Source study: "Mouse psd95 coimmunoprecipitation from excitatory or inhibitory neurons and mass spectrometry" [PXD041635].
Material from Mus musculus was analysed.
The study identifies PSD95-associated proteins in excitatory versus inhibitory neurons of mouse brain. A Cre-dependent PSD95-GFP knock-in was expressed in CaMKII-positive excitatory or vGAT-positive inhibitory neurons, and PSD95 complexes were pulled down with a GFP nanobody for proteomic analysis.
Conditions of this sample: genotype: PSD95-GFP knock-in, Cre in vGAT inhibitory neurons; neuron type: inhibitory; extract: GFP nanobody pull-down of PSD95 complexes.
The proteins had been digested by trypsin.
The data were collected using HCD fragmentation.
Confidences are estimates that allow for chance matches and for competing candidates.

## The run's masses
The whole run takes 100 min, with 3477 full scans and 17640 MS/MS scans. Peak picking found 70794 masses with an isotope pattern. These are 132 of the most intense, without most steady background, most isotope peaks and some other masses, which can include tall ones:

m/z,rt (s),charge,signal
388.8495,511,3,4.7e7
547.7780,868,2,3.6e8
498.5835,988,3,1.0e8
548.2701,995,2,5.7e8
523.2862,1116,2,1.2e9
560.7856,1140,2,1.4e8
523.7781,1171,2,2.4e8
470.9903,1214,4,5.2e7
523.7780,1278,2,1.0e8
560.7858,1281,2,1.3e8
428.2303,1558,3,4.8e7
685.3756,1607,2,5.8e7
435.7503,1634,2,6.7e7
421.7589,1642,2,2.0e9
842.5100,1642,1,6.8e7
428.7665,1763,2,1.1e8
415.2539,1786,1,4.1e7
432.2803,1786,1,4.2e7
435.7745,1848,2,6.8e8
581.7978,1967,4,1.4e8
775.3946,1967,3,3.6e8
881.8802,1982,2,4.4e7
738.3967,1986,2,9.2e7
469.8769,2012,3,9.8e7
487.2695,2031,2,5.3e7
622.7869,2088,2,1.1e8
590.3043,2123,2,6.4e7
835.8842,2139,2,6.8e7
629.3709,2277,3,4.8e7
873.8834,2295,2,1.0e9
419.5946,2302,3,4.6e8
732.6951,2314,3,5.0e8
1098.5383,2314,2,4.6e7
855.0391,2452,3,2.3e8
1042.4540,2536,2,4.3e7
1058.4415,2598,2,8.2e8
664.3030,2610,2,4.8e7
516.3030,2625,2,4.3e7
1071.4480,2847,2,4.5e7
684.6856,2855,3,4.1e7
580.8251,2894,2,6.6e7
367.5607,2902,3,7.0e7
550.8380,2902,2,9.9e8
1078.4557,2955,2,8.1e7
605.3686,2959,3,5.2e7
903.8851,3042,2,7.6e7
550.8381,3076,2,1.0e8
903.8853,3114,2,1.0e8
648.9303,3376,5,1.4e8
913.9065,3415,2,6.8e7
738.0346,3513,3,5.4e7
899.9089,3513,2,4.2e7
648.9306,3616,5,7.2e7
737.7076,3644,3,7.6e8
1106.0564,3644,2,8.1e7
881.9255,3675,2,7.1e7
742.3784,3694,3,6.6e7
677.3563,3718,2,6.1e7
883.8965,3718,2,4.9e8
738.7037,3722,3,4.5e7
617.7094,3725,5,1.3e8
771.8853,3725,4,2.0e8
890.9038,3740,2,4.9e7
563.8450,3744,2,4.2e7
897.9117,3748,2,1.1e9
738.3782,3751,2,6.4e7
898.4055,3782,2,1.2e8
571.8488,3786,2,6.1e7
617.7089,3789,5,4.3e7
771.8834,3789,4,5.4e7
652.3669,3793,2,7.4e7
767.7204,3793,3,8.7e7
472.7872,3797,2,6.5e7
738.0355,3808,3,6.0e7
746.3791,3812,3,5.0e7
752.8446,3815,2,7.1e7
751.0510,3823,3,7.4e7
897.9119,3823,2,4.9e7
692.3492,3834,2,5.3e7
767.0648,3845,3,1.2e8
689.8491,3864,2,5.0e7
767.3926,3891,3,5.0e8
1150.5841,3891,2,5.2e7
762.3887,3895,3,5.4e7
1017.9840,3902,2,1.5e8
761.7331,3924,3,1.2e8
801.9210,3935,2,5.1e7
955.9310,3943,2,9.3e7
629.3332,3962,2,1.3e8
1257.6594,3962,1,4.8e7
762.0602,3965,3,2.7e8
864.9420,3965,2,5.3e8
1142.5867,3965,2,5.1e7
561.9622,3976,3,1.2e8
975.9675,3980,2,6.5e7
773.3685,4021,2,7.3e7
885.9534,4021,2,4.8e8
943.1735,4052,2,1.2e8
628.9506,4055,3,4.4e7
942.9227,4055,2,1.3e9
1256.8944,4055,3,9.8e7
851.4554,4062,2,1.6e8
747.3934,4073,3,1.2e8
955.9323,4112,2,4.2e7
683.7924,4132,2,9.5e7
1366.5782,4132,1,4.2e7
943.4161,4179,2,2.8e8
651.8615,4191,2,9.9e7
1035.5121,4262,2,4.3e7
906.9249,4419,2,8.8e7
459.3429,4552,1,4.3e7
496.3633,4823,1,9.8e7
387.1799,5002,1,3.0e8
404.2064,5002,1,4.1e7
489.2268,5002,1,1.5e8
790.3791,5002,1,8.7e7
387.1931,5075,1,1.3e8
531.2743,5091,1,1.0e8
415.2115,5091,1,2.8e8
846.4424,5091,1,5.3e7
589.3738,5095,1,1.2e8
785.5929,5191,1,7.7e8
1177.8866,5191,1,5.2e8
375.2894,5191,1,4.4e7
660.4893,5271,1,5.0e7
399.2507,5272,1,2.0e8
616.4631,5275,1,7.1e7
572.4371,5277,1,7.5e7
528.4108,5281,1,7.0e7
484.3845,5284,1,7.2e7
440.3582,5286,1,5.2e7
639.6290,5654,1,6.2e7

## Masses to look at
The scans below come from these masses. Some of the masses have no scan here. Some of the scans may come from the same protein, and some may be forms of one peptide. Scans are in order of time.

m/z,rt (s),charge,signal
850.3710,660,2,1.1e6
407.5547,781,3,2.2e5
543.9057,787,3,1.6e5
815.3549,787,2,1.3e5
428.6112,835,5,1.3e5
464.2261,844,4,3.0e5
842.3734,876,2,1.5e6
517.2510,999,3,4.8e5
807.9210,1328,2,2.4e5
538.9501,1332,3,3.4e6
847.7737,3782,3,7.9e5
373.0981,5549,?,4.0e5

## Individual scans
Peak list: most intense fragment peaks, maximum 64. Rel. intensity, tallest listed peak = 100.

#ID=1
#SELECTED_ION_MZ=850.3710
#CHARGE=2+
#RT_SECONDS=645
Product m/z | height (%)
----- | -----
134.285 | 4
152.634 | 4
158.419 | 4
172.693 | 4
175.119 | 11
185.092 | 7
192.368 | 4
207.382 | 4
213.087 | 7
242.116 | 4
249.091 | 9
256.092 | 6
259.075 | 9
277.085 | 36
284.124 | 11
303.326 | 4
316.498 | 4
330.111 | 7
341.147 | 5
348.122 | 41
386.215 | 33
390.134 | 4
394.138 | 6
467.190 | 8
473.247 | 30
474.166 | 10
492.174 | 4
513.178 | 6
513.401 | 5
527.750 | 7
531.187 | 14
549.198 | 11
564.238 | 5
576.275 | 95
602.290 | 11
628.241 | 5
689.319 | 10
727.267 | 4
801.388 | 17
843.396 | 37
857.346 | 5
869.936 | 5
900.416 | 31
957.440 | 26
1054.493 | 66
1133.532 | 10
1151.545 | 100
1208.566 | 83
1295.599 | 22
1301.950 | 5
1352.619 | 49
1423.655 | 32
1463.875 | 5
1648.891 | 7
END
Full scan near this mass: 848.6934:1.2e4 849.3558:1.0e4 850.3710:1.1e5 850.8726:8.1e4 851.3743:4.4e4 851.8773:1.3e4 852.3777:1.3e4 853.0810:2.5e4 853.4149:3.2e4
Potential peptides:
  M[Oxidation]EAGSGPPGGPGSESPNR, confident
Fragment ions:
  175.119 y_1
  185.092 internal SP
  213.087 b_2-CH4SO
  242.116 internal SGP
  249.091 a_2
  259.075 b_2-H2O
  277.085 b_2
  284.124 b_3-CH4SO
  330.111 b_3-H2O
  341.147 b_4-CH4SO
  348.122 b_3
  386.215 y_3
  473.247 y_4
  474.166 b_5-H2O
  492.174 b_5
  527.750 y_11++
  531.187 b_6-H2O
  549.198 b_6
  576.275 y_12++
  602.290 y_5
  628.241 b_7-H2O
  689.319 y_6
  843.396 y_8
  857.346 b_10
  900.416 y_9
  957.440 y_10
  1054.493 y_11
  1133.532 y_12-H2O
  1151.545 y_12
  1208.566 y_13
  1295.599 y_14
  1352.619 y_15
  1423.655 y_16

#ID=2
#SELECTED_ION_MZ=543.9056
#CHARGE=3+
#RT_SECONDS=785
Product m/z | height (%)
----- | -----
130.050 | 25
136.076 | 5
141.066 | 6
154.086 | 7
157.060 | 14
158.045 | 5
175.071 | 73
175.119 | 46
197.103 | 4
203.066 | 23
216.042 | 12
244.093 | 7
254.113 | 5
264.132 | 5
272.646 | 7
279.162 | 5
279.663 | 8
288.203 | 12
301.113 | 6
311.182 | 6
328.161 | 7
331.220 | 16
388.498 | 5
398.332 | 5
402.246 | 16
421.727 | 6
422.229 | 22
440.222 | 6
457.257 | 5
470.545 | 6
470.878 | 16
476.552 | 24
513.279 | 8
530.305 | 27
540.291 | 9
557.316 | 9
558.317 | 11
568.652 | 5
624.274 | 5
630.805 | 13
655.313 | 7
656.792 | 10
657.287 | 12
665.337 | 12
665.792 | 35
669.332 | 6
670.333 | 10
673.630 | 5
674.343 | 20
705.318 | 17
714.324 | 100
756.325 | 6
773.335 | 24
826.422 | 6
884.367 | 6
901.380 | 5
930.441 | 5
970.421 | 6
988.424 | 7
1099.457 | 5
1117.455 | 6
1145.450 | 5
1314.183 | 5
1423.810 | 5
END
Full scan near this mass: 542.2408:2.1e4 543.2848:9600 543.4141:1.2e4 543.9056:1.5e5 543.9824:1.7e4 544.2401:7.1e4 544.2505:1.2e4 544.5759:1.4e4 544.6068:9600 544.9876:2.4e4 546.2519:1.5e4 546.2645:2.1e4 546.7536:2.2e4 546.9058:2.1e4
Potential peptides:
  DSPGRESQY[Phospho]QNLR, confident
Fragment ions:
  136.076 imm Y
  175.071 a_2
  175.119 y_1
  203.066 b_2
  216.042 imm Y(ph)
  288.203 y_2
  311.182 internal PGR
  402.246 y_3
  440.222 internal PGRE
  476.552 y_11+++
  513.279 y_4-NH3
  530.305 y_4
  624.274 b_6-H2O
  655.313 internal PGRESQ
  656.792 y_10-H2O++
  657.287 y_10-NH3++
  665.792 y_10++
  705.318 y_11-H2O++
  714.324 y_11++
  773.335 y_5
  884.367 y_6-NH3
  970.421 y_7-H2O
  988.424 y_7
  1099.457 y_8-H2O

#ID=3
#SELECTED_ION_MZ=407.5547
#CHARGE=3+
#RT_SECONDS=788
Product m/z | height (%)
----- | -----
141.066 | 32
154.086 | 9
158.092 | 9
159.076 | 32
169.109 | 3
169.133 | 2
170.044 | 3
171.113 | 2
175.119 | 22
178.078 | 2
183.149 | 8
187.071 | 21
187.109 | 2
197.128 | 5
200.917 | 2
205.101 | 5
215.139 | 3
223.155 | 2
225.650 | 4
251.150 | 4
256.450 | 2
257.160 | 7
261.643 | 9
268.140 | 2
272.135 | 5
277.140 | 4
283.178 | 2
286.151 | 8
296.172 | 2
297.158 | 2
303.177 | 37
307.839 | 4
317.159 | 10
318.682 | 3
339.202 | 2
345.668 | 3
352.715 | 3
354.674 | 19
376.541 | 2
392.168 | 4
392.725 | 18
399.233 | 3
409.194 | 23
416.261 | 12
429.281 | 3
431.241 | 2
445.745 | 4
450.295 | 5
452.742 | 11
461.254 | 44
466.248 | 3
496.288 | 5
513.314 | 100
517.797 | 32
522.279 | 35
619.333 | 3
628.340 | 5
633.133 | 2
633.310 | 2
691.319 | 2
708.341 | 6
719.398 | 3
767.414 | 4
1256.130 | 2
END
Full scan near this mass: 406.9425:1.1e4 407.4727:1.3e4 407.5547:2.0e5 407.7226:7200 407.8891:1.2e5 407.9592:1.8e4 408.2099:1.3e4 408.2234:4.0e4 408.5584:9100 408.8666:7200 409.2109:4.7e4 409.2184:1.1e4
Potential peptides:
  GELHRDPLGAR, confident
Fragment ions:
  158.092 y_1-NH3
  159.076 a_2
  171.113 internal LG
  175.119 y_1
  187.071 b_2
  223.155 internal LH-CO
  251.150 internal LH
  257.160 y_5++
  272.135 internal RD
  286.151 y_3-NH3
  297.158 b_5++
  303.177 y_3
  307.839 y_8+++
  339.202 internal PLGA
  345.668 b_6-H2O++
  354.674 b_6++
  392.725 y_7++
  399.233 y_4-NH3
  409.194 internal HRD
  416.261 y_4
  452.742 y_8-NH3++
  461.254 y_8++
  496.288 y_5-NH3
  513.314 y_5
  517.797 y_9++
  522.279 internal LHRD
  628.340 y_6
  691.319 b_6-NH3
  708.341 b_6
  767.414 y_7-NH3

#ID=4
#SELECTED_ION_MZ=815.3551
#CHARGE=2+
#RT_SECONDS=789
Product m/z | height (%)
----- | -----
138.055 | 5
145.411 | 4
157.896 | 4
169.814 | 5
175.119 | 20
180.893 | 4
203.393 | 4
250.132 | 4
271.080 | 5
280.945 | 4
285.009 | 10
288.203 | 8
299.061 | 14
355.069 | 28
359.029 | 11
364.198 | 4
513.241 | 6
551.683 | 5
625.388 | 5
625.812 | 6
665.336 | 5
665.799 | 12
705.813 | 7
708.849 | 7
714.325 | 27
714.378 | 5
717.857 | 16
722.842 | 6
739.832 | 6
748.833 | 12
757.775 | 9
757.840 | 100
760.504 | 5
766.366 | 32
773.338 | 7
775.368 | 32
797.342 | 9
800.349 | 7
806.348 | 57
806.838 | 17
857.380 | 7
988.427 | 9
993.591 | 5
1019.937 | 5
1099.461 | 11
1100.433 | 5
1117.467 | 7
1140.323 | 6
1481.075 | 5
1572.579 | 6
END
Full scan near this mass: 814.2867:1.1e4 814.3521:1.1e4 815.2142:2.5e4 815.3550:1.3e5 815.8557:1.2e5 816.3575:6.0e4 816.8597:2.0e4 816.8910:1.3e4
Same neutral mass as scan 2, in a different charge state and at about the same time. The peaks in common include scan 2's y_1, y_2, y_5, y_7, y_10++ and y_11++.
Potential peptides:
  DSPGRESQY[Phospho]QNLR, fairly confident
Fragment ions:
  175.119 y_1
  288.203 y_2
  513.241 b_5
  665.799 y_10++
  705.813 y_11-NH3++
  714.325 y_11++
  748.833 y_12-H2O++
  757.840 y_12++
  766.366 p-H3PO4++
  773.338 y_5
  806.348 p-H2O++
  806.838 p-NH3++
  857.380 b_8
  988.427 y_7
  1099.461 y_8-H2O
  1100.433 y_8-NH3
  1117.467 y_8

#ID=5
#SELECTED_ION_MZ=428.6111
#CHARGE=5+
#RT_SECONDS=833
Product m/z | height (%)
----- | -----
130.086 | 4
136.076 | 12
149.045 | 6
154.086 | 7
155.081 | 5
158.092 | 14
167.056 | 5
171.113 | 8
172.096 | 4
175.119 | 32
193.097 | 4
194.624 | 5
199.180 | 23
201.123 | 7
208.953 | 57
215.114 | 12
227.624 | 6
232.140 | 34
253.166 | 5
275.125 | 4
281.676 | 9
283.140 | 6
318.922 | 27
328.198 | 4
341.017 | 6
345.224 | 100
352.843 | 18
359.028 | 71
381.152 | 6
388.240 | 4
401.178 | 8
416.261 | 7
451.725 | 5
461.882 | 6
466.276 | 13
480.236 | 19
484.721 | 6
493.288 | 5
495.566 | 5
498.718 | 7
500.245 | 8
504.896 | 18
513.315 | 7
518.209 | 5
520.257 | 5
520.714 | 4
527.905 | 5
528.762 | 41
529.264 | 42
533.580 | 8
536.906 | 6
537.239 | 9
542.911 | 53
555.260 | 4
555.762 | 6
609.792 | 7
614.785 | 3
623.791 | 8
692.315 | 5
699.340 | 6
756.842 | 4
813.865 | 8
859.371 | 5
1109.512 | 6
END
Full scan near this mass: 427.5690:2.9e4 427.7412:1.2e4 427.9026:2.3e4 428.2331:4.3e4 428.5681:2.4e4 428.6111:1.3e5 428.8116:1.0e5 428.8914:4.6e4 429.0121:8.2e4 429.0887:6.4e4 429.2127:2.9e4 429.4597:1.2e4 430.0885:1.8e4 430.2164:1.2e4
Potential peptides:
  ERDVAQC[Carbamidomethyl]HLHHENPALGR, confident
Fragment ions:
  158.092 y_1-NH3
  171.113 internal VA
  175.119 y_1
  215.114 y_2-NH3
  232.140 y_2
  275.125 internal HH
  283.140 internal NPA
  328.198 y_3-NH3
  345.224 y_3
  381.152 internal HEN
  401.178 b_3
  416.261 y_4
  461.882 b_11+++
  498.718 b_8++
  500.245 b_4
  504.896 b_12+++
  513.315 y_5
  518.209 internal HHEN
  542.911 b_13+++
  555.260 b_9++
  614.785 b_10-H2O++
  623.791 b_10++
  692.315 b_11++
  699.340 b_6
  756.842 b_12++
  813.865 b_13++
  859.371 b_7
  1109.512 b_9

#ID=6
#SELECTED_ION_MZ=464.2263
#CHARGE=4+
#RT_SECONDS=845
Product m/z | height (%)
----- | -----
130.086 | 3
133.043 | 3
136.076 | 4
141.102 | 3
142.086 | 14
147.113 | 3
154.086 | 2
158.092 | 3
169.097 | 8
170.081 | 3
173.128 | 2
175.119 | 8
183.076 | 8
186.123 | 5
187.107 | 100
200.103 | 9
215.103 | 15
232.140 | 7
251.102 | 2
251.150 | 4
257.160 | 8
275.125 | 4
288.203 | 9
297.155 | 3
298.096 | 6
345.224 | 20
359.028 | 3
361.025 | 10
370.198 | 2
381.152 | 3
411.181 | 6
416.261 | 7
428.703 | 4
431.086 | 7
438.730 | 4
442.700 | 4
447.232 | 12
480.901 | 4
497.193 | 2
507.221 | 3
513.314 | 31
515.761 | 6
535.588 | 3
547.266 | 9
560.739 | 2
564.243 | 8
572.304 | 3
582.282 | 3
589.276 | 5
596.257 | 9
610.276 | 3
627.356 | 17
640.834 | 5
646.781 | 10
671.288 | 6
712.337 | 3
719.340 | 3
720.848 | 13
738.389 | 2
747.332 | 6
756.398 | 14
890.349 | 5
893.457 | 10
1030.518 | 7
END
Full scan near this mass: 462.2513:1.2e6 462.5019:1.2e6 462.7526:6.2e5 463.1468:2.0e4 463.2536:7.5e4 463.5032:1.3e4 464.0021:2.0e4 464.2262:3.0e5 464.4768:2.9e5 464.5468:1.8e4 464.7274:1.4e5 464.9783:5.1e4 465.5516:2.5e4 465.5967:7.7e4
Relative to scan 5, this peptide measures about 285.14 Da lighter. Recurring here: that scan's y_1, y_2, y_3, y_4 and y_5. Shifted by that mass, divided by the ion's charge: that scan's b_4 to 215.103 (b_2 here), b_13++ to 671.288 (b_11++ here).
Potential peptides:
  DVAQC[Carbamidomethyl]HLHHENPALGR, confident
Fragment ions:
  133.043 imm C(cam)
  141.102 internal PA-CO
  158.092 y_1-NH3
  169.097 internal PA
  175.119 y_1
  187.107 a_2
  200.103 internal AQ
  215.103 b_2
  232.140 y_2
  251.150 internal HL
  257.160 y_5++
  275.125 internal HH
  298.096 internal C[Carbamidomethyl]H
  345.224 y_3
  381.152 internal HEN
  411.181 internal C[Carbamidomethyl]HL
  416.261 y_4
  447.232 y_8++
  480.901 y_12+++
  497.193 internal AQC[Carbamidomethyl]H
  513.314 y_5
  515.761 y_9++
  547.266 y_14+++
  572.304 y_10++
  627.356 y_6
  640.834 y_11++
  671.288 b_11++
  712.337 y_12-NH3++
  720.848 y_12++
  738.389 y_7-H2O
  756.398 y_7
  893.457 y_8
  1030.518 y_9

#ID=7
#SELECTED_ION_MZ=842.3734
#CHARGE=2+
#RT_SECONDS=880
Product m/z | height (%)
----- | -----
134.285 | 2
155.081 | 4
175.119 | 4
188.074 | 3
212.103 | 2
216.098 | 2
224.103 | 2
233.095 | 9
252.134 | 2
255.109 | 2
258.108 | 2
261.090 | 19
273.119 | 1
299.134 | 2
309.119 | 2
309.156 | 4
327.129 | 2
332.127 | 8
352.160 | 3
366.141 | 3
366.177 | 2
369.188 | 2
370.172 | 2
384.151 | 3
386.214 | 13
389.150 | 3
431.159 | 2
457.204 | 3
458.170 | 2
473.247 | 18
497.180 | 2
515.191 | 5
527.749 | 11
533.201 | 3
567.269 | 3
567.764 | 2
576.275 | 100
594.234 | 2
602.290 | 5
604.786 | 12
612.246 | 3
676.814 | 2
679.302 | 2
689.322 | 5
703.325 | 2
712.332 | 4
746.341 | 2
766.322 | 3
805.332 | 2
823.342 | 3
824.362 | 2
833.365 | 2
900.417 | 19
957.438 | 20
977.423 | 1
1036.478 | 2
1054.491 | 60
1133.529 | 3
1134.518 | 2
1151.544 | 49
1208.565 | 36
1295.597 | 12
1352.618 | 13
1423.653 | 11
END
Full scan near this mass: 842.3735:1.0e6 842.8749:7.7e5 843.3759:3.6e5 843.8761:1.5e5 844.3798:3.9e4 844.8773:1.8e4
Against scan 1, the neutral mass is about 16.00 Da lighter. The peaks in common include scan 1's y_11, y_11++, y_12, y_12++, y_13, y_14, y_15 and y_16. Moved by the same mass: scan 1's b_2 to 261.090, b_3 to 332.127, b_6 to 533.201.
Potential peptides:
  MEAGSGPPGGPGSESPNR, confident
Fragment ions:
  155.081 internal GP
  175.119 y_1
  212.103 internal PN
  216.098 internal AGS
  233.095 a_2
  252.134 internal GPP
  258.108 internal EAG
  261.090 b_2
  273.119 internal AGSG
  299.134 internal SPN
  309.156 internal GPPG
  332.127 b_3
  366.177 internal PGGPG
  369.188 y_3-NH3
  386.214 y_3
  389.150 b_4
  458.170 b_5-H2O
  473.247 y_4
  515.191 b_6-H2O
  527.749 y_11++
  533.201 b_6
  567.269 y_12-H2O++
  567.764 y_12-NH3++
  576.275 y_12++
  602.290 y_5
  604.786 y_13++
  612.246 b_7-H2O
  676.814 y_15++
  689.322 y_6
  703.325 y_16-H2O++
  712.332 y_16++
  746.341 y_7
  766.322 b_9-H2O
  823.342 b_10-H2O
  833.365 p-H2O++
  900.417 y_9
  957.438 y_10
  977.423 b_12-H2O
  1036.478 y_11-H2O
  1054.491 y_11
  1133.529 y_12-H2O
  1134.518 y_12-NH3
  1151.544 y_12
  1208.565 y_13
  1295.597 y_14
  1352.618 y_15
  1423.653 y_16

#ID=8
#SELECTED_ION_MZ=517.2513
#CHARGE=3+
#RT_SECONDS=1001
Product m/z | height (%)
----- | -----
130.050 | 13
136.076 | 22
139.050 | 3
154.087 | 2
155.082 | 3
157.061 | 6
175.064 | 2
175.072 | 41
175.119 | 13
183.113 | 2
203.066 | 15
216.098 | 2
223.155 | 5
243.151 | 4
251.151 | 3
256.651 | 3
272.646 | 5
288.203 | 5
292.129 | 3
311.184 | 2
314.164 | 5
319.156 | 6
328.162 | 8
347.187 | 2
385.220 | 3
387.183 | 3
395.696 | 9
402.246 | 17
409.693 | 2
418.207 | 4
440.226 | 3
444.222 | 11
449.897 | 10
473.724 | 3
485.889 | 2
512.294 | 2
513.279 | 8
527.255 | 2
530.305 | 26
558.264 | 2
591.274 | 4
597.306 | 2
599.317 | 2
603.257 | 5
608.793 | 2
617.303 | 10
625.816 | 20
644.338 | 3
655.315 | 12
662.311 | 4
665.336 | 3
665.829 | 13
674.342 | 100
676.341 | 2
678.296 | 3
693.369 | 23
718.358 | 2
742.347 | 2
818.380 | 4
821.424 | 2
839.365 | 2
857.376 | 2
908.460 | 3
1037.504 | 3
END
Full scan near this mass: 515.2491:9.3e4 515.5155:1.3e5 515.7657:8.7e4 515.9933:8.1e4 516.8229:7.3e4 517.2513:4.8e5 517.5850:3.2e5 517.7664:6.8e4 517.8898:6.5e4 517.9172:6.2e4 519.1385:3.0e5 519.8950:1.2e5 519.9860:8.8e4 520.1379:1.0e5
Against scan 2, the neutral mass is about 79.96 Da lighter. Recurring here: that scan's b_2, y_1, y_2, y_3 and y_4. Shifted by that mass, divided by the ion's charge: that scan's y_5 to 693.369, y_7 to 908.460, y_10++ to 625.816, y_11++ to 674.342, y_11+++ to 449.897.
Potential peptides:
  DSPGRESQYQNLR, confident
Fragment ions:
  136.076 imm Y
  155.082 internal PG
  175.072 a_2
  175.119 y_1
  203.066 b_2
  216.098 internal SQ
  288.203 y_2
  292.129 internal QY
  311.184 internal PGR
  347.187 y_5++
  385.220 y_3-NH3
  402.246 y_3
  440.226 internal PGRE
  449.897 y_11+++
  512.294 y_4-H2O
  513.279 y_4-NH3
  527.255 internal PGRES
  530.305 y_4
  597.306 y_9++
  617.303 y_10-NH3++
  625.816 y_10++
  655.315 internal PGRESQ
  665.336 y_11-H2O++
  665.829 y_11-NH3++
  674.342 y_11++
  676.341 y_5-NH3
  693.369 y_5
  821.424 y_6
  839.365 b_8-H2O
  857.376 b_8
  908.460 y_7
  1037.504 y_8

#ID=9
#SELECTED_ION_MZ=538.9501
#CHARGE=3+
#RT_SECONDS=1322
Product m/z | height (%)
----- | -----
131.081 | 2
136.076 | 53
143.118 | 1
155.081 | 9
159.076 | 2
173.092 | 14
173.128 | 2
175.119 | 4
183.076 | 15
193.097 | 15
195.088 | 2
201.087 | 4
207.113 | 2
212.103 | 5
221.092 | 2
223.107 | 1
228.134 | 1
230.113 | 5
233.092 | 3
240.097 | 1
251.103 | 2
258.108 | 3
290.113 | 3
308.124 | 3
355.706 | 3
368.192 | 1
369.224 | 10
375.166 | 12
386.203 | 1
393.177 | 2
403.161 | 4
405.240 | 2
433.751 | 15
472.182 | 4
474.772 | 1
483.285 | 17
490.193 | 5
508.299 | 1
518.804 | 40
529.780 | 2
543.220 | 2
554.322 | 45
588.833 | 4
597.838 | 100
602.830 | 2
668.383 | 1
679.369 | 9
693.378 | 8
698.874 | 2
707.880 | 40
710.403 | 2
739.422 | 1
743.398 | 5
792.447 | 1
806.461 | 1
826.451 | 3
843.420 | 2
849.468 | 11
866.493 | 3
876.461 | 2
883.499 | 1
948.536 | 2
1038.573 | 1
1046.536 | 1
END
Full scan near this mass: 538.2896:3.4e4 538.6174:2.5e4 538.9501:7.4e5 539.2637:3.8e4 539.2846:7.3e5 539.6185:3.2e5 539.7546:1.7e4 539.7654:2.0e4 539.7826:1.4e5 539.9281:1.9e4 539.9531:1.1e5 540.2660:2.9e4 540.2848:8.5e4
Potential peptides:
  EAGYSAAVGVGQRPPR, confident
Fragment ions:
  131.081 internal SA-CO
  136.076 imm Y
  159.076 internal SA
  173.092 a_2
  175.119 y_1
  183.076 b_2-H2O
  193.097 internal GY-CO
  201.087 b_2
  221.092 internal GY
  223.107 internal YS-CO
  228.134 internal AVG
  230.113 a_3
  233.092 internal YS-H2O
  240.097 b_3-H2O
  251.103 internal YS
  258.108 b_3
  290.113 internal GYS-H2O
  308.124 internal GYS
  355.706 y_6++
  369.224 y_3
  393.177 internal YSAA
  403.161 b_4-H2O
  405.240 y_7++
  433.751 y_8++
  474.772 y_9-NH3++
  483.285 y_9++
  490.193 b_5-H2O
  508.299 y_4-NH3
  518.804 y_10++
  554.322 y_11++
  588.833 y_12-H2O++
  597.838 y_12++
  679.369 y_13++
  693.378 y_6-NH3
  698.874 y_14-H2O++
  707.880 y_14++
  710.403 y_6
  743.398 y_15++
  792.447 y_7-NH3
  849.468 y_8-NH3
  866.493 y_8
  948.536 y_9-NH3

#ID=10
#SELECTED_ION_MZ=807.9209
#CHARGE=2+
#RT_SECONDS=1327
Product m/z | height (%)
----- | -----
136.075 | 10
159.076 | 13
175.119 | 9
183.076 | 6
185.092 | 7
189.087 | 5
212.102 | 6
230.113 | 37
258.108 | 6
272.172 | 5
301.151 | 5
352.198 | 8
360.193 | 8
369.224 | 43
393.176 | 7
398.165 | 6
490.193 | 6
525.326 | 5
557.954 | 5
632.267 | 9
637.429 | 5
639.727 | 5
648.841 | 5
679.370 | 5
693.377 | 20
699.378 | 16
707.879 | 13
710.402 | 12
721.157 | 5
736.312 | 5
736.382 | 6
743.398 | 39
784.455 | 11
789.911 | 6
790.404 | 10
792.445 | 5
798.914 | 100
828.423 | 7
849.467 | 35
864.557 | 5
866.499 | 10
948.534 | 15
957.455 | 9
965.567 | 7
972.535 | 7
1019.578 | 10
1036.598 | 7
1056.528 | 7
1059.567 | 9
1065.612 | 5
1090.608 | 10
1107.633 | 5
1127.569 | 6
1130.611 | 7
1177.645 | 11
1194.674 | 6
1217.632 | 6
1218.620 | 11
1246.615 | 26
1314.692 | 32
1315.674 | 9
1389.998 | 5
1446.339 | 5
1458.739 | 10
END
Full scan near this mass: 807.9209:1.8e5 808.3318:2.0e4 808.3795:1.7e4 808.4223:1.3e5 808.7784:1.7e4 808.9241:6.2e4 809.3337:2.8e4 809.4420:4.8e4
Same neutral mass as scan 9, in a different charge state and at about the same time. The peaks in common include scan 9's b_3, y_1, y_3, y_6, y_8, y_13++, y_14++ and y_15++.
Potential peptides:
  EAGYSAAVGVGQRPPR, confident
Fragment ions:
  136.075 imm Y
  159.076 internal SA
  175.119 y_1
  183.076 b_2-H2O
  230.113 a_3
  258.108 b_3
  272.172 y_2
  352.198 y_3-NH3
  369.224 y_3
  393.176 internal YSAA
  490.193 b_5-H2O
  525.326 y_4
  632.267 b_7-H2O
  679.370 y_13++
  693.377 y_6-NH3
  707.879 y_14++
  710.402 y_6
  743.398 y_15++
  792.445 y_7-NH3
  798.914 p-H2O++
  849.467 y_8-NH3
  866.499 y_8
  948.534 y_9-NH3
  965.567 y_9
  1019.578 y_10-NH3
  1036.598 y_10
  1090.608 y_11-NH3
  1107.633 y_11
  1177.645 y_12-NH3
  1194.674 y_12
  1218.620 a_13
  1246.615 b_13

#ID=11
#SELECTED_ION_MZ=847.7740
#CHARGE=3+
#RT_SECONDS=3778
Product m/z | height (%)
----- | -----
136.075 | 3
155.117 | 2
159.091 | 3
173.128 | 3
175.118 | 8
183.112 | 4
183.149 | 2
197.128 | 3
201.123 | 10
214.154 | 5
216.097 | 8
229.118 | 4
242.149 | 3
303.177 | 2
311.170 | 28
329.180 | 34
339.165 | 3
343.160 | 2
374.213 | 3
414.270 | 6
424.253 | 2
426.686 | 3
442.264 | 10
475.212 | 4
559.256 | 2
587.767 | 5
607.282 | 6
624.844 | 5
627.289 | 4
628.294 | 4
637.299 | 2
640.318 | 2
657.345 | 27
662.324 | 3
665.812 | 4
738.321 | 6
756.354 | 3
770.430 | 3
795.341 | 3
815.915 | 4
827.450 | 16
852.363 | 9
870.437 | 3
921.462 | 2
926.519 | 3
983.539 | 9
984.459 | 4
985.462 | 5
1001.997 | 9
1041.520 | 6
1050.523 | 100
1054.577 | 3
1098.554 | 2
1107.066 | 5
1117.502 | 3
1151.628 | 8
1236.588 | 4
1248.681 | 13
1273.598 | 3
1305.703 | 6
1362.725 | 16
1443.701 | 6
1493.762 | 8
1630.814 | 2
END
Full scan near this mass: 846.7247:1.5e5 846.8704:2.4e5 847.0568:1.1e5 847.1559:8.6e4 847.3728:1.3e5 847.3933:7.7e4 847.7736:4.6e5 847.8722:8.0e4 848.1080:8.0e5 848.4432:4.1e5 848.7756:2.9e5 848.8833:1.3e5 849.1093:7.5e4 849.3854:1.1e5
Potential peptides:
  LSQLPPTSSHMGGPPAGVGLPWAQR, confident
Fragment ions:
  159.091 imm W
  173.128 a_2
  175.118 y_1
  183.112 b_2-H2O
  201.123 b_2
  214.154 internal QL-CO
  216.097 internal SQ
  242.149 internal QL
  303.177 y_2
  311.170 b_3-H2O
  329.180 b_3
  374.213 y_3
  414.270 a_4
  424.253 b_4-H2O
  442.264 b_4
  607.282 internal PPTSSH
  624.844 y_12++
  640.318 y_5-NH3
  657.345 y_5
  770.430 y_6
  815.915 y_16++
  827.450 y_7
  926.519 y_8
  983.539 y_9
  1001.997 y_20++
  1041.520 y_21-H2O++
  1050.523 y_21++
  1054.577 y_10
  1098.554 y_22-NH3++
  1107.066 y_22++
  1151.628 y_11
  1248.681 y_12
  1305.703 y_13
  1362.725 y_14
  1493.762 y_15
  1630.814 y_16

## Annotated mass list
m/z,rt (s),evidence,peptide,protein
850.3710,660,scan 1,M[Oxidation]EAGSGPPGGPGSESPNR,Iqsec2
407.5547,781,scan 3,GELHRDPLGAR,Iqsec2
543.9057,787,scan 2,DSPGRESQY[Phospho]QNLR,Iqsec2
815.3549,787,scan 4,DSPGRESQY[Phospho]QNLR,Iqsec2
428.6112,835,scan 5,ERDVAQC[Carbamidomethyl]HLHHENPALGR,Iqsec2
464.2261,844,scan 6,DVAQC[Carbamidomethyl]HLHHENPALGR,Iqsec2
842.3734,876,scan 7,MEAGSGPPGGPGSESPNR,Iqsec2
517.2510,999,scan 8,DSPGRESQYQNLR,Iqsec2
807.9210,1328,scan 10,EAGYSAAVGVGQRPPR,Iqsec2
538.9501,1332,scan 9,EAGYSAAVGVGQRPPR,Iqsec2
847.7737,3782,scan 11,LSQLPPTSSHMGGPPAGVGLPWAQR,Iqsec2
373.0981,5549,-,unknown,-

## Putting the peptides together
- Scans 1, 2, 3, 4, 5, 6, 7, 8, 9, 10 and 11: 7 peptides of IQ motif and SEC7 domain-containing protein 2 (Iqsec2, Q5DU25). These scans cover residues 1-18, 70-93, 151-168, 185-200 and 261-285 of its 1478 residues.